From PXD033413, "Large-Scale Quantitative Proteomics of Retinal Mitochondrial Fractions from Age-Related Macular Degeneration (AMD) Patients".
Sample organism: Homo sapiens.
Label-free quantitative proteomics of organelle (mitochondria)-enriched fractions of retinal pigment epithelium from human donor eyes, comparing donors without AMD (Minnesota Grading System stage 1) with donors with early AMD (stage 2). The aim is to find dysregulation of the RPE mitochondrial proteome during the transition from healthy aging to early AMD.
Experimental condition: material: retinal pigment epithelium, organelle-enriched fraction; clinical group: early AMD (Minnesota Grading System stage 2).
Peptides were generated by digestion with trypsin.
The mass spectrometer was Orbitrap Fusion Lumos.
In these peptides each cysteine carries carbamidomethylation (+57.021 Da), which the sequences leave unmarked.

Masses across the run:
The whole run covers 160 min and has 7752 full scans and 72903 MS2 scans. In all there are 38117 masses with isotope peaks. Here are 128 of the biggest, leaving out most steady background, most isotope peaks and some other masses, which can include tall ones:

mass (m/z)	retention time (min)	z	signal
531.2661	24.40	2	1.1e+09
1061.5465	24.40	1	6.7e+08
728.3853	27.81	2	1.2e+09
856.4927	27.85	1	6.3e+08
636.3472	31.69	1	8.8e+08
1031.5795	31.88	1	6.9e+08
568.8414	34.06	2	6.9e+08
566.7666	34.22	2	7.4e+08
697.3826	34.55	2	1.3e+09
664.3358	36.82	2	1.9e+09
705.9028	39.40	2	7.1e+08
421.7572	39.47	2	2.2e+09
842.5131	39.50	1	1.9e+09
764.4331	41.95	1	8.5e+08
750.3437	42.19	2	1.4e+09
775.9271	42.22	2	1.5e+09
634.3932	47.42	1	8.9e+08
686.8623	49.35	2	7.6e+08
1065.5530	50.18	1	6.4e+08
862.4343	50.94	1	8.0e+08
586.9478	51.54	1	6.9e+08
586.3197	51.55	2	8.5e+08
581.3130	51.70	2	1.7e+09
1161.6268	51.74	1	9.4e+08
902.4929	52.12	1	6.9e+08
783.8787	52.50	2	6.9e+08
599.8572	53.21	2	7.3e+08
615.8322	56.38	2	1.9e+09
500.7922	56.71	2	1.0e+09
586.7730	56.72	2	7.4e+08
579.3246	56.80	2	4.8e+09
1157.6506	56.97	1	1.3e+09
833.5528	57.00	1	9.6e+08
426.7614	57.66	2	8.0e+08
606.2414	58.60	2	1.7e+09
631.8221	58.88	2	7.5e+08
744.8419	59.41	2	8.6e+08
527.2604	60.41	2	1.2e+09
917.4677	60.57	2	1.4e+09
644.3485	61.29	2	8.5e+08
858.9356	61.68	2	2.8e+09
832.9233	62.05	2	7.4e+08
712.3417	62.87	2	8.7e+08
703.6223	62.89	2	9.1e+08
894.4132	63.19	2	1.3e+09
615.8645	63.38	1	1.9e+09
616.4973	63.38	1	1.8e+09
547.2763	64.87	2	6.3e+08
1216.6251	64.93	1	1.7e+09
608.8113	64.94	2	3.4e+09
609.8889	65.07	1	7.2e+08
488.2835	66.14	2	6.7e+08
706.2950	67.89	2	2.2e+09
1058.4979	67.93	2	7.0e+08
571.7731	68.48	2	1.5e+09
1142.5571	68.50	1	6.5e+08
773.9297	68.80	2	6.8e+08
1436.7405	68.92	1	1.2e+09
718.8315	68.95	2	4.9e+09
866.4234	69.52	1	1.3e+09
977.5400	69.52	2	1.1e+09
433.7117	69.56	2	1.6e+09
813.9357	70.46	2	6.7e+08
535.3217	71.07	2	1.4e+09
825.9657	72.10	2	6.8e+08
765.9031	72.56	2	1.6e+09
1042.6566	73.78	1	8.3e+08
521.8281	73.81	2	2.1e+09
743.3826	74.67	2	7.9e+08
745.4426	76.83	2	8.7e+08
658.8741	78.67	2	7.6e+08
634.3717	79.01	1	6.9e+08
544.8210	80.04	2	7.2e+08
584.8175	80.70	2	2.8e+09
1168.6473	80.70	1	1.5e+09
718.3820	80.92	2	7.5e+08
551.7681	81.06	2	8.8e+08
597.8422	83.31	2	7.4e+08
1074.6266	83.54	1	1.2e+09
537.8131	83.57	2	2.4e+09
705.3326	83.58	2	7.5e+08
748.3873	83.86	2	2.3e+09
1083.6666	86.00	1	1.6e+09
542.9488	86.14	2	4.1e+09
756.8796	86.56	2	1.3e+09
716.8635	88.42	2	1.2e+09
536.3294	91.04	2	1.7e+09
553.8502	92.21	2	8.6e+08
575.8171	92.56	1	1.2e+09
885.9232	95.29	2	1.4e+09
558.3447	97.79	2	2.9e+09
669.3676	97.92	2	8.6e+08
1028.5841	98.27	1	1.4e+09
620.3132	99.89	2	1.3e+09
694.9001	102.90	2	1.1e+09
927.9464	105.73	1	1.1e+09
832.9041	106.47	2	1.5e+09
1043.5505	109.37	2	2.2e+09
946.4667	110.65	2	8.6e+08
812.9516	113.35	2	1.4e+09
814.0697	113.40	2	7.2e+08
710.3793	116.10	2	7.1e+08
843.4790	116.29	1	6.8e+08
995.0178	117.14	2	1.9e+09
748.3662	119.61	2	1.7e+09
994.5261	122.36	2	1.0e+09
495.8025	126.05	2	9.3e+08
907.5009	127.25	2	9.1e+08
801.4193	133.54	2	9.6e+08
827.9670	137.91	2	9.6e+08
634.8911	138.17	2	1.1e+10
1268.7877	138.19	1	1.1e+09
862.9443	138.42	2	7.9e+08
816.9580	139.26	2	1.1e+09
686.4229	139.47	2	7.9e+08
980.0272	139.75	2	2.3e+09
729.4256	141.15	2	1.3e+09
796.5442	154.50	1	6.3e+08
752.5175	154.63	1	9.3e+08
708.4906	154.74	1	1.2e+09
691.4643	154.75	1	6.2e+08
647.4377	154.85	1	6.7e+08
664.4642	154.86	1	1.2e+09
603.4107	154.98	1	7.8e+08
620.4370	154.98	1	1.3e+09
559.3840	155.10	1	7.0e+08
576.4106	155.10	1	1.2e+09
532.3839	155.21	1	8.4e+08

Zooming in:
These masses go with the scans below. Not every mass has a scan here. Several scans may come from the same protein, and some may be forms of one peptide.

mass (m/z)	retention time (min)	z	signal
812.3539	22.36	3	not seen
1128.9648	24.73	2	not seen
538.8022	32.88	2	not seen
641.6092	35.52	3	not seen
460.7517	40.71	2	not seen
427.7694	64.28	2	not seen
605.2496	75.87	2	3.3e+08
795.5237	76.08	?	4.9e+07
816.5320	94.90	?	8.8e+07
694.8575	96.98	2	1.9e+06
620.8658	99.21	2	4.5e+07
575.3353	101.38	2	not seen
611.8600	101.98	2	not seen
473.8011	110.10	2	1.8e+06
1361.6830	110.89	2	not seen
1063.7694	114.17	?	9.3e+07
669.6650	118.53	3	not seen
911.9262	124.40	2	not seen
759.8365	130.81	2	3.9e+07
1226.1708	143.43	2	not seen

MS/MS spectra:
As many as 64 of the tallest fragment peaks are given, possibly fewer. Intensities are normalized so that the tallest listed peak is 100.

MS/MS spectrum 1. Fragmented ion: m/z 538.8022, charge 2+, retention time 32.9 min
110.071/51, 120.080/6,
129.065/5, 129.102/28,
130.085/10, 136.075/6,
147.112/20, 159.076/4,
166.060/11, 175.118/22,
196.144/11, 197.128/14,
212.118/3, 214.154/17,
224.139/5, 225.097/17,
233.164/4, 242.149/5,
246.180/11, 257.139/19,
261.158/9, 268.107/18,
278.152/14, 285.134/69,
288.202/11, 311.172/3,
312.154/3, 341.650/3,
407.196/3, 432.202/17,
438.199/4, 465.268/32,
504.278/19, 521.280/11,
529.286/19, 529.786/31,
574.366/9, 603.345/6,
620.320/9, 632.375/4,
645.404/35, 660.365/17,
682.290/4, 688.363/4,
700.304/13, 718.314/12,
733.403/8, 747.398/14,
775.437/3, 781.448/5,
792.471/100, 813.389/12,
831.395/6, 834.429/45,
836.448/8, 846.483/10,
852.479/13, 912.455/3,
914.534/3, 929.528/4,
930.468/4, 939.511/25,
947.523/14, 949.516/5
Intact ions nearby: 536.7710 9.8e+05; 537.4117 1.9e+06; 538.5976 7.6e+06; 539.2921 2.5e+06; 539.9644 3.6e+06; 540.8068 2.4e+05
Fragment assignments:
y1	175.118
y5	574.366
y6	645.404
y7	792.471
y8	929.528
y8 2+	465.268
b2	285.134
b3	432.202
y7-NH3	775.437
a2	257.139
immonium H	110.071
immonium F	120.080
First choice: FHFASALKR, probability 0.98
Protein: Endoplasmic reticulum transmembrane helix translocase (ATP13A1, Q9HD20)

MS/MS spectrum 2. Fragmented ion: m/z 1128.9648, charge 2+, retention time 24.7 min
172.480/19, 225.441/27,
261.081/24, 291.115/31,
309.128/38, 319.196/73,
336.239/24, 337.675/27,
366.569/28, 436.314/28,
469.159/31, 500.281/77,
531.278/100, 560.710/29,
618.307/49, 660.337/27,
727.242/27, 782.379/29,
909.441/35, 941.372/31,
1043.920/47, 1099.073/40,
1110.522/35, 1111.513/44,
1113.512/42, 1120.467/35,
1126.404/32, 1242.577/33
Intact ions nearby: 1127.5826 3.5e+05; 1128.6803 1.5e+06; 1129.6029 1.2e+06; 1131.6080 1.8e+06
Fragment assignments:
y3	319.196
y5	531.278
y6	618.307
y8	909.441
y10	1113.512
y11	1242.577
b3	309.128
b4	469.159
b6	727.242
b3-H2O	291.115
b9-H2O	1126.404
parent-NH3 2+	1120.467
First choice: GNHCEECKEGFYQSPDATK, probability 0.99
Protein: Multiple epidermal growth factor-like domains protein 9 (MEGF9, Q9H1U4)

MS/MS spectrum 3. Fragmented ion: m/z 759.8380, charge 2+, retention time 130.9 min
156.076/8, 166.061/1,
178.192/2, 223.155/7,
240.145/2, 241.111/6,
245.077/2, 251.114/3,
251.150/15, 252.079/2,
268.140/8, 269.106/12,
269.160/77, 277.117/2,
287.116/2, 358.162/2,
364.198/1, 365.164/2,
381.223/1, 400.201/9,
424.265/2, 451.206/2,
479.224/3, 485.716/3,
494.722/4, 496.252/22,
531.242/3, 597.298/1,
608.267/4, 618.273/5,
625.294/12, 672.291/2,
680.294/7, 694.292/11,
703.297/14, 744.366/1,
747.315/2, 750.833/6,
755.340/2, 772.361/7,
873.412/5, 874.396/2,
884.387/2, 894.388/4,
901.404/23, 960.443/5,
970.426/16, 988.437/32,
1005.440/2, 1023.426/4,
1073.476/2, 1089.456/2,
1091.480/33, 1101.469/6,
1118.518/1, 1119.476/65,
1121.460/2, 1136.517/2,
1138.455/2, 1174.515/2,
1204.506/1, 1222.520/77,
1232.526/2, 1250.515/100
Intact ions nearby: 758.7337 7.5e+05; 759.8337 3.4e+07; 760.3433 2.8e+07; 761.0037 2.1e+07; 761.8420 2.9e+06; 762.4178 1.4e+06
Fragment assignments:
y2	269.160
y3	400.201
y4	531.242
y5	618.273
y6	747.315
y7	894.388
y8	1023.426
y9	1138.455
b2	268.140
b3	381.223
b4	496.252
b5	625.294
b6	772.361
b7	901.404
b7 2+	451.206
b8	988.437
b8 2+	494.722
b9	1119.476
b10	1250.515
b11 2+	694.292
y2-H2O	251.150
b2-NH3	251.114
b3-NH3	364.198
b4-NH3	479.224
b5-NH3	608.267
b6-NH3	755.340
b8-H2O	970.426
b8-H2O 2+	485.716
b9-H2O	1101.469
a2	240.145
a5	597.298
a6	744.366
a7	873.412
a8	960.443
a9	1091.480
a10	1222.520
parent-H2O 2+	750.833
int MH-CO	241.111
int DE	245.077
int MH	269.106
int EF	277.117
int IDE	358.162
First choice: (pyro)-QRIDEFESMMHL, probability 0.99
Protein: Ermin (ERMN, Q8TAM6)

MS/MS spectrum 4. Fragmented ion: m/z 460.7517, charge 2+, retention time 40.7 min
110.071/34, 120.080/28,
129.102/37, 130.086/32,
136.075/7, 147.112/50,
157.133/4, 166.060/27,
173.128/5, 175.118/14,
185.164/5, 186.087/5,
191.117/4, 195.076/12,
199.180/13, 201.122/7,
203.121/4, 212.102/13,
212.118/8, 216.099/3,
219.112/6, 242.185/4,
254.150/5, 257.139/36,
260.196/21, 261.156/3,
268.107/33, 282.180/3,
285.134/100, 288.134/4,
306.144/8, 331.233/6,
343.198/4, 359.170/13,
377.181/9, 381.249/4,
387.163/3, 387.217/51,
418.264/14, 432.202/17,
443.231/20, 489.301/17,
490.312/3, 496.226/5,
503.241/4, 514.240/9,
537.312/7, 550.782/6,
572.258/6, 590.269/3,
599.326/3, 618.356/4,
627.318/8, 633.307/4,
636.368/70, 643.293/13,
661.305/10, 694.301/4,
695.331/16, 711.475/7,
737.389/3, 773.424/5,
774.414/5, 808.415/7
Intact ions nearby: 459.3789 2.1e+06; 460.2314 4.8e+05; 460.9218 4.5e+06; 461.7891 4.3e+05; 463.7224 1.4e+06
Relative to scan 1, the neutral mass is about 156.10 Da lighter. Shared peaks include scan 1's b2 and b3. Shifted by that mass, divided by the ion's charge: that scan's y5 to 418.264 (y4 here), y6 to 489.301 (y5 here), y7 to 636.368 (y6 here), y8 to 773.424 (y7 here), y8 2+ to 387.217 (y7 2+ here).
Fragment assignments:
y1	147.112
y2	260.196
y3	331.233
y4	418.264
y5	489.301
y6	636.368
y7	773.424
y7 2+	387.217
b2	285.134
b3	432.202
b4	503.241
b5	590.269
b6	661.305
y1-H2O	129.102
y1-NH3	130.086
y2-H2O	242.185
y4-NH3 2+	201.122
y6-H2O	618.356
b5-H2O	572.258
b6-H2O	643.293
a2	257.139
a6	633.307
int FA-CO	191.117
int FA	219.112
int FAS-H2O	288.134
int FAS	306.144
int ASAL	343.198
int FASA	377.181
immonium H	110.071
immonium F	120.080
First choice: FHFASALK, probability 0.99
Protein: Endoplasmic reticulum transmembrane helix translocase (ATP13A1, Q9HD20)

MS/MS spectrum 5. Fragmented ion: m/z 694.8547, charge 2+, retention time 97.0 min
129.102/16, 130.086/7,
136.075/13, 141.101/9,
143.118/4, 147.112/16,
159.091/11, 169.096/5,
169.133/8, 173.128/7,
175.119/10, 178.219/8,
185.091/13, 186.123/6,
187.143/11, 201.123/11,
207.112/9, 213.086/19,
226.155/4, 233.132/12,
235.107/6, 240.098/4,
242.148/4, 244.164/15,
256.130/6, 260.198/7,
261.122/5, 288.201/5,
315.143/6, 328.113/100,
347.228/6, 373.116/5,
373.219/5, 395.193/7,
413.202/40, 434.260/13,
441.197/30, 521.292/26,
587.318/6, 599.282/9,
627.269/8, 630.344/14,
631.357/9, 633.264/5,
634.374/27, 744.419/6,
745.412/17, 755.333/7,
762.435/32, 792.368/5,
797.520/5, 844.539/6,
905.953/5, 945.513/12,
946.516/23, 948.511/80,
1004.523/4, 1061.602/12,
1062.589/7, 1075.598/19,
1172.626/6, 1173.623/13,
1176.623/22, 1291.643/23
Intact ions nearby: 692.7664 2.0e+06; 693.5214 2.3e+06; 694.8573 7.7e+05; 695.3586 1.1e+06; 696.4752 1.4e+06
Fragment assignments:
y1	147.112
y2	260.198
y3	347.228
y4	434.260
y5	521.292
y6	634.374
y7	762.435
y8	948.511
y9	1061.602
y10	1176.623
y11	1291.643
b2	213.086
b3	328.113
b4	441.197
b5	627.269
b6	755.333
y1-H2O	129.102
y1-NH3	130.086
y7-H2O	744.419
y7-NH3	745.412
a2	185.091
a4	413.202
a5	599.282
int LS-CO	173.128
int LS	201.123
int QL	242.148
int WQ	315.143
immonium W	159.091
First choice: PDDIWQLSSSLK, probability 0.99
Protein: Signal peptidase complex subunit 2 (SPCS2, Q15005)

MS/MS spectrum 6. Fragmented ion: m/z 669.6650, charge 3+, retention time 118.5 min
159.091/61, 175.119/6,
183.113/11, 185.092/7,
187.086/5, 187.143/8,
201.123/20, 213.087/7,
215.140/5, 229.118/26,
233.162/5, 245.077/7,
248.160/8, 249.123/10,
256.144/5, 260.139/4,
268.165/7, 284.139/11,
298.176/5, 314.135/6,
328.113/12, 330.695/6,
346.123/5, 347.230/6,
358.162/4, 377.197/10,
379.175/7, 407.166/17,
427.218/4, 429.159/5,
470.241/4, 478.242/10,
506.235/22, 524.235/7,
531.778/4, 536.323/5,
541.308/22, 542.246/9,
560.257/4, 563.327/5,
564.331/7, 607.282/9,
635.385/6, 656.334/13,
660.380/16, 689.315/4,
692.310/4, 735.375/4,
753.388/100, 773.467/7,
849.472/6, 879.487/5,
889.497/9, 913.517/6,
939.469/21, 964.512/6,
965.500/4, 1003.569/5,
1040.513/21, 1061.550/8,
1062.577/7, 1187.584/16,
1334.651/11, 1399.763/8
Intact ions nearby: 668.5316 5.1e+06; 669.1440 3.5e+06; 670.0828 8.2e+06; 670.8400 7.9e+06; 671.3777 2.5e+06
Fragment assignments:
y2	248.160
y3	347.230
y5	541.308
y6	656.334
y7	753.388
y7 2+	377.197
y8	939.469
y8 2+	470.241
y9	1040.513
y10	1187.584
y11	1334.651
b2	229.118
b3	358.162
b5	560.257
y7-H2O	735.375
b5-H2O	542.246
a2	201.123
int PD-CO	185.092
int TL-CO	187.143
int PD	213.087
int TL	215.140
int DE	245.077
int FT	249.123
int WP-CO	256.144
int WP	284.139
int DET-H2O	328.113
int DET	346.123
int PDGH	407.166
int PDGHV	506.235
int PDGHVT	607.282
immonium W	159.091
First choice: LDETTLFFTWPDGHVTK, probability 0.99
Protein: Trimethyllysine dioxygenase, mitochondrial (TMLHE, Q9NVH6)

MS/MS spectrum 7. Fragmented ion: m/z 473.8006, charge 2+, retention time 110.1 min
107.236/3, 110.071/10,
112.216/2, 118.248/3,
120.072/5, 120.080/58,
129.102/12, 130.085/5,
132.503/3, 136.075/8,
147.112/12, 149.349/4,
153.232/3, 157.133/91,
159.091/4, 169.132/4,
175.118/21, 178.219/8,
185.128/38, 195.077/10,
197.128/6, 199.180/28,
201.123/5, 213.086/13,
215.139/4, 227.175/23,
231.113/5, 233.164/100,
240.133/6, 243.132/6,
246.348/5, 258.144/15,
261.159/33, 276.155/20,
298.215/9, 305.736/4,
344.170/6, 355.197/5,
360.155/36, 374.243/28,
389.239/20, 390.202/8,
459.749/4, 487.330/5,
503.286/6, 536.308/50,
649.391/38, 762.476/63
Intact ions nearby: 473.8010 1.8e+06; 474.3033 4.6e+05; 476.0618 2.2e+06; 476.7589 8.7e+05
Fragment assignments:
y1	147.112
y2	276.155
y3	389.239
y4	536.308
y5	649.391
y6	762.476
b2	185.128
b3	298.215
y1-H2O	129.102
y1-NH3	130.085
y2-H2O	258.144
a2	157.133
int LL-CO	199.180
int LE-CO	215.139
int LL	227.175
int IF-CO	233.164
int LE	243.132
int IF	261.159
int LIF	374.243
int FLE	390.202
int LLIF	487.330
int IFLE	503.286
immonium F	120.080
First choice: ALLIFLEK, probability 0.99
Protein: Chaperone Ric-8A (RIC8A, Q9NPQ8)

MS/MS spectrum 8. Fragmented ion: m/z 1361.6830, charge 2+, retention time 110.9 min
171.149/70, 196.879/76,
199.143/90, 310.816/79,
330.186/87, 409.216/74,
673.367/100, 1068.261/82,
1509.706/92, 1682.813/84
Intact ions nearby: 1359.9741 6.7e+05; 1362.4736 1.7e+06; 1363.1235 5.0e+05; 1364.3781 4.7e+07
Fragment assignments:
y5	673.367
y14	1682.813
b2	199.143
b3	330.186
b14	1509.706
a2	171.149
First choice: VVMITGDNPLTACHVAQELHFIEK, probability 0.60
Protein: Endoplasmic reticulum transmembrane helix translocase (ATP13A1, Q9HD20), if the peptide is right

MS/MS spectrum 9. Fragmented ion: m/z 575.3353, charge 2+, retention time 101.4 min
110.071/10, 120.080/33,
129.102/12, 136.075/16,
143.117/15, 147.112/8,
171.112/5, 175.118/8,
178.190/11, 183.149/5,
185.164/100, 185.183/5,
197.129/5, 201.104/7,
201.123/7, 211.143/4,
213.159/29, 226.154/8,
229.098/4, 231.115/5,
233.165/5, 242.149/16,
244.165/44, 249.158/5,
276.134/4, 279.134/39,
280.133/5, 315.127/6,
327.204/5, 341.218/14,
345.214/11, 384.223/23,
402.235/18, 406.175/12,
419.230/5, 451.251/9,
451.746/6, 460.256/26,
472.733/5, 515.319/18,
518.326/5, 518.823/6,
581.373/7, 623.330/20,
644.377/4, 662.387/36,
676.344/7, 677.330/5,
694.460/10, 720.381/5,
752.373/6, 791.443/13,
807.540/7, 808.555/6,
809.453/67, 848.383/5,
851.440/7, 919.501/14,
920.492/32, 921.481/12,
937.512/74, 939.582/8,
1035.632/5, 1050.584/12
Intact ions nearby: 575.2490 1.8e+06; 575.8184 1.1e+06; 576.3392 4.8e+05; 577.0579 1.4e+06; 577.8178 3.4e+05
Fragment assignments:
y1	147.112
y2	244.165
y3	345.214
y4	402.235
y5	515.319
y6	662.387
y7	809.453
y8	937.512
y9	1050.584
b2	213.159
b3	341.218
y1-H2O	129.102
y2-H2O	226.154
y3-H2O	327.204
y4-H2O	384.223
y5-H2O 2+	249.158
y6-H2O	644.377
y7-H2O	791.443
y8-H2O	919.501
y8-NH3	920.492
y8-H2O 2+	460.256
a2	185.164
int LG-CO	143.117
int LG	171.112
int LQ	242.149
int QF	276.134
int FLGT	419.230
immonium F	120.080
First choice: VLQFFLGTPK, probability 0.99
Protein: Endoplasmic reticulum transmembrane helix translocase (ATP13A1, Q9HD20)

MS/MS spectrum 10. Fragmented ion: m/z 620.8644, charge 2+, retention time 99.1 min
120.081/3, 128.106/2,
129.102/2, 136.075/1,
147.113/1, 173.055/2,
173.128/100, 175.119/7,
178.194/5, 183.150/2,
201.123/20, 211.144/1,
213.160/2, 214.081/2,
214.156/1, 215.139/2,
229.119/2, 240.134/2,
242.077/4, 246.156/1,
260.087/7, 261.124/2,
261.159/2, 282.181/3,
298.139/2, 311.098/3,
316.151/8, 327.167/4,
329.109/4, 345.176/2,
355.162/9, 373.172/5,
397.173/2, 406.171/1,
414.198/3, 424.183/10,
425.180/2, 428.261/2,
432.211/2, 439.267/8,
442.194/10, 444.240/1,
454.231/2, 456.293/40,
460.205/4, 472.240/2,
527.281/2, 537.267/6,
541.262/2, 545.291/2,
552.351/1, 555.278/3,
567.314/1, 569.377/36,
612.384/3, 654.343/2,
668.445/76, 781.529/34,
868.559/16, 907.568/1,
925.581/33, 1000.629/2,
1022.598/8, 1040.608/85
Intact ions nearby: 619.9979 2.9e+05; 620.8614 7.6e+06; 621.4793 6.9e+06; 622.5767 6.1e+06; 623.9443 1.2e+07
Fragment assignments:
y1	175.119
y2	246.156
y4	456.293
y5	569.377
y6	668.445
y7	781.529
y8	868.559
y9	925.581
y10	1040.608
b2	201.123
b3	316.151
b4	373.172
b5	460.205
y4-NH3	439.267
y5-NH3	552.351
y9-H2O	907.568
y10-H2O	1022.598
b3-H2O	298.139
b4-H2O	355.162
b5-H2O	442.194
b6-H2O	555.278
b7-H2O	654.343
a2	173.128
a4	345.176
a5	432.211
int DG	173.055
int LP-CO	183.150
int LP	211.144
int IV	213.160
int ID	229.119
int DGS-H2O	242.077
int DGS	260.087
int PLA	282.181
First choice: SIDGSIVLPLAR, probability 0.99
Protein: Endoplasmic reticulum transmembrane helix translocase (ATP13A1, Q9HD20)

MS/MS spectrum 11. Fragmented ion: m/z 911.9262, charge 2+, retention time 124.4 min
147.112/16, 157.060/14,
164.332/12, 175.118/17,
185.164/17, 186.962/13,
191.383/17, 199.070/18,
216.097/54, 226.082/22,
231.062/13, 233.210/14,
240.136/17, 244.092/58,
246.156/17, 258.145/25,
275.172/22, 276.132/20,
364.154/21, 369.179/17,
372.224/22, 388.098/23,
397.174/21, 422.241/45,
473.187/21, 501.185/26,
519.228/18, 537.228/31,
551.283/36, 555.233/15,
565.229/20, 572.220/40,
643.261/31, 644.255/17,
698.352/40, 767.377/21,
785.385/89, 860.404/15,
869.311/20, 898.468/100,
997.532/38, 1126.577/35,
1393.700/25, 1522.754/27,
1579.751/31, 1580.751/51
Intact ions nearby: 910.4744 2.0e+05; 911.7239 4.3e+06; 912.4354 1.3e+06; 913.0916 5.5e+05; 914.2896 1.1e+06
Fragment assignments:
y1	147.112
y2	275.172
y3	422.241
y4	551.283
y5	698.352
y6	785.385
y7	898.468
y8	997.532
y9	1126.577
y12	1393.700
y13	1522.754
y14	1579.751
b2	244.092
y2-NH3	258.145
y6-H2O	767.377
b2-H2O	226.082
a2	216.097
int FQ	276.132
int ED(-h2o)GL	397.174
y14 isotope	1580.751
First choice: NEGED(-h2o)GLEVLSFEFQK, probability 0.85
Protein: Endoplasmic reticulum transmembrane helix translocase (ATP13A1, Q9HD20)

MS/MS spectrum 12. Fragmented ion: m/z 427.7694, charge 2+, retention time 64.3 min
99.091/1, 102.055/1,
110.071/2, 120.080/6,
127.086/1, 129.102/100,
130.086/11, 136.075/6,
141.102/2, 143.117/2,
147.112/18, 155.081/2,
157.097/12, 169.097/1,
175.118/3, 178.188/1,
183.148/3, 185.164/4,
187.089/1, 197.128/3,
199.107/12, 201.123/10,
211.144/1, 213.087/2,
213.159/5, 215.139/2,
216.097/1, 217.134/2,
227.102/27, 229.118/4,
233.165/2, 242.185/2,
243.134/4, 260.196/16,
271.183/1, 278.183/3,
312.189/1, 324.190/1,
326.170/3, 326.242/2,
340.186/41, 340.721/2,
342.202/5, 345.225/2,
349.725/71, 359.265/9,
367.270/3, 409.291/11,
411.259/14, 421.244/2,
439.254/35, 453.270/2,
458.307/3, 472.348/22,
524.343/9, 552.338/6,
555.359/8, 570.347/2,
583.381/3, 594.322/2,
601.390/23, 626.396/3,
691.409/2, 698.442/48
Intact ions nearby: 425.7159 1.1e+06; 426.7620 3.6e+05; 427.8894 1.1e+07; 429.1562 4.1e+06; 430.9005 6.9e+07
Fragment assignments:
y1	147.112
y2	260.196
y3	359.265
y4	472.348
y5	601.390
y6	698.442
y6 2+	349.725
b2	157.097
y1-NH3	130.086
y2-H2O	242.185
y5-H2O	583.381
y6-H2O 2+	340.721
a2	129.102
int LV-CO	185.164
int VP	197.128
int PE-CO	199.107
int LV	213.159
int EL-CO	215.139
int PE	227.102
int EL	243.134
int ELV-H2O	324.190
int VPE	326.170
int LVL	326.242
int PEL	340.186
int ELV	342.202
int VPEL	439.254
int PELVL	552.338
immonium E	102.055
First choice: GVPELVLK, probability 0.99
Protein: Integrin alpha-6 (ITGA6, P23229)
Further peaks fit a co-eluting peptide: DLAPIGIR, 2+, precursor 427.76. Ions: y1 175.118, b2 229.118, y3 345.225, y4 458.307, y5 555.359, y6 626.396

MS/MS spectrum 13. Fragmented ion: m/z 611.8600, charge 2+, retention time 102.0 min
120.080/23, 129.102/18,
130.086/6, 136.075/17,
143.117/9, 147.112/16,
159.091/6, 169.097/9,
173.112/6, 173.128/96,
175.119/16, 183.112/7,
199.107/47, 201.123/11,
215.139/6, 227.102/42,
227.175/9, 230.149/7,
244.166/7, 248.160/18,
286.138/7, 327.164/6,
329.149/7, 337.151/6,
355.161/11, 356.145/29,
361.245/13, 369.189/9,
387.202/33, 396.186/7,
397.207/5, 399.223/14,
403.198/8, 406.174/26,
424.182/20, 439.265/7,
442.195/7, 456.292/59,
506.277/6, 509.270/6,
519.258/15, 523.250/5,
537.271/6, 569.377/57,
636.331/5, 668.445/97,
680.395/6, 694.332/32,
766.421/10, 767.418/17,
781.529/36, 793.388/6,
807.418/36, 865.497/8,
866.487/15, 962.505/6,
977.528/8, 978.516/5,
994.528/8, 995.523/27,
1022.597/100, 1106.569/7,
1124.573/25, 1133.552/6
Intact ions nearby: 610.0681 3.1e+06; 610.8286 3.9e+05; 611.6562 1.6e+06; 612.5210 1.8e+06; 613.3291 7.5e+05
Compared with scan 10, the neutral mass is about 18.01 Da lighter. Shared peaks include that scan's b2, y1, y4, y5, y6 and y7. Shifted by that mass: that scan's b4 to 355.161, b5 to 442.195, y10 to 1022.597.
Fragment assignments:
y1	175.119
y4	456.292
y5	569.377
y6	668.445
y7	781.529
y10	1022.597
b2	201.123
b4	355.161
b5	442.195
y4-NH3	439.265
b2-H2O	183.112
b4-H2O	337.151
b5-H2O	424.182
b6-H2O	537.271
b7-H2O	636.331
a2	173.128
a4	327.164
First choice: SID(-h2o)GSIVLPLAR, probability 0.85
Protein: Endoplasmic reticulum transmembrane helix translocase (ATP13A1, Q9HD20)

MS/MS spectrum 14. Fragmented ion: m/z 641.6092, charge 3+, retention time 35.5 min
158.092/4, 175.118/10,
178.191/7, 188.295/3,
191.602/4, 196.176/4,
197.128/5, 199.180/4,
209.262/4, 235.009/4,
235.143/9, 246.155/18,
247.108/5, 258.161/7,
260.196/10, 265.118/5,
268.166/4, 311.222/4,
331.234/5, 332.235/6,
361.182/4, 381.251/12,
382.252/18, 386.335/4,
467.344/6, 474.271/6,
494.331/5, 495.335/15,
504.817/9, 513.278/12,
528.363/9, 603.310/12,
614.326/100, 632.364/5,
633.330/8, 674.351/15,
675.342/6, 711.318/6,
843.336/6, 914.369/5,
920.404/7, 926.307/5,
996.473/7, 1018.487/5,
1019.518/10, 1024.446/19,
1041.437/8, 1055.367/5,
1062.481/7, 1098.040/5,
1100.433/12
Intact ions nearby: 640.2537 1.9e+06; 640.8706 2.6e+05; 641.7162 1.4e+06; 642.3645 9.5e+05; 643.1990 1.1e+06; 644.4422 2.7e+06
Fragment assignments:
y1	175.118
y2	246.155
y3	361.182
y4	474.271
y5	603.310
y6	674.351
y8	920.404
y10	1062.481
y1-NH3	158.092
b7-H2O	843.336
b8-H2O	914.369
b10-H2O	1100.433
a2	265.118
First choice: EYSSEHQAADMAEIDAR, probability 0.99
Protein: Centrosomal protein CCDC61 (CCDC61, Q9Y6R9)

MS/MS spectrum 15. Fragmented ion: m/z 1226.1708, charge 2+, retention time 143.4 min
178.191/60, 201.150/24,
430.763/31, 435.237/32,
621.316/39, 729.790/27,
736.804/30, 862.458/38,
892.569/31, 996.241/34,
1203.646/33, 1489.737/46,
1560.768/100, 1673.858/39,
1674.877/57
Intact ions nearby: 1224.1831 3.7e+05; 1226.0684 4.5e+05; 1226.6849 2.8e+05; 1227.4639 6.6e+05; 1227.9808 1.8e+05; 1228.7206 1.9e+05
Fragment assignments:
y3	435.237
y4	621.316
y7	862.458
y10	1203.646
y13	1489.737
y14	1560.768
y15	1673.858
First choice: ALLAAGPALIANGDELVAAVWPYR, probability 0.90
Protein: Endoplasmic reticulum transmembrane helix translocase (ATP13A1, Q9HD20)

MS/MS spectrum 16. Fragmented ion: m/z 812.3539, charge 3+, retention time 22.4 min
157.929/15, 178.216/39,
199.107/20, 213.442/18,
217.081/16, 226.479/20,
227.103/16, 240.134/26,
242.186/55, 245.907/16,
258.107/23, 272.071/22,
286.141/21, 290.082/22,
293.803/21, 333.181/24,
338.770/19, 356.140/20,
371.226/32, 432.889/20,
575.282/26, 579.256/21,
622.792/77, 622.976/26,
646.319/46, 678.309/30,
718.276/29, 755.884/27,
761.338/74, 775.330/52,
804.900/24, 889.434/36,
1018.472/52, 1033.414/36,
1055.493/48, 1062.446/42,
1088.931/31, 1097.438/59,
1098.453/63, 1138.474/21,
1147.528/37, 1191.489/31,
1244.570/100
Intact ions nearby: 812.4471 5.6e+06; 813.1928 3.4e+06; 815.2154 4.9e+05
Fragment assignments:
y3	333.181
y5	575.282
y6	646.319
y7	761.338
y8	889.434
y9	1018.472
y10	1147.528
y11	1244.570
y11 2+	622.792
y19 2+	1097.438
b2	242.186
b3	371.226
b6	775.330
b9	1062.446
b10	1191.489
y12-H2O 2+	678.309
y19-NH3 2+	1088.931
int EP-CO	199.107
int SE	217.081
int EP	227.103
int EC-H2O	272.071
int EC	290.082
First choice: LKECEDASEEPEEKDANQGEK, probability 0.99
Protein: Large neutral amino acids transporter small subunit 4 (SLC43A2, Q8N370)

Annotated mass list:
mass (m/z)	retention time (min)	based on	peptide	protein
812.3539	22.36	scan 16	LKECEDASEEPEEKDANQGEK	SLC43A2
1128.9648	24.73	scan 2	GNHCEECKEGFYQSPDATK	MEGF9
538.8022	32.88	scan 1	FHFASALKR	ATP13A1
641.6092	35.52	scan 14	EYSSEHQAADMAEIDAR	CCDC61
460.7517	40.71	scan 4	FHFASALK	ATP13A1
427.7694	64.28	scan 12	GVPELVLK	ITGA6
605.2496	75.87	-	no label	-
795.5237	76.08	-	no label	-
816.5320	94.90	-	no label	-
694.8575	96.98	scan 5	PDDIWQLSSSLK	SPCS2
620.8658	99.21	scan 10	SIDGSIVLPLAR	ATP13A1
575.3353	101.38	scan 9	VLQFFLGTPK	ATP13A1
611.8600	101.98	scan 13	SID(-h2o)GSIVLPLAR	ATP13A1
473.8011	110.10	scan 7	ALLIFLEK	RIC8A
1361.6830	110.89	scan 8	VVMITGDNPLTACHVAQELHFIEK (uncertain)	ATP13A1, if the peptide is right
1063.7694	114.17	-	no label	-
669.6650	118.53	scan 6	LDETTLFFTWPDGHVTK	TMLHE
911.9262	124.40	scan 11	NEGED(-h2o)GLEVLSFEFQK	ATP13A1
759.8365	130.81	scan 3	(pyro)-QRIDEFESMMHL	ERMN
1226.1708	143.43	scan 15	ALLAAGPALIANGDELVAAVWPYR	ATP13A1

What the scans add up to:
- Scans 1, 4, 9, 10, 11, 13 and 15: 6 peptides of Endoplasmic reticulum transmembrane helix translocase (ATP13A1, Q9HD20). These scans cover residues 34-57, 161-176, 624-632, 786-797 and 1190-1199 of its 1204 residues. Scan 8 may belong here too.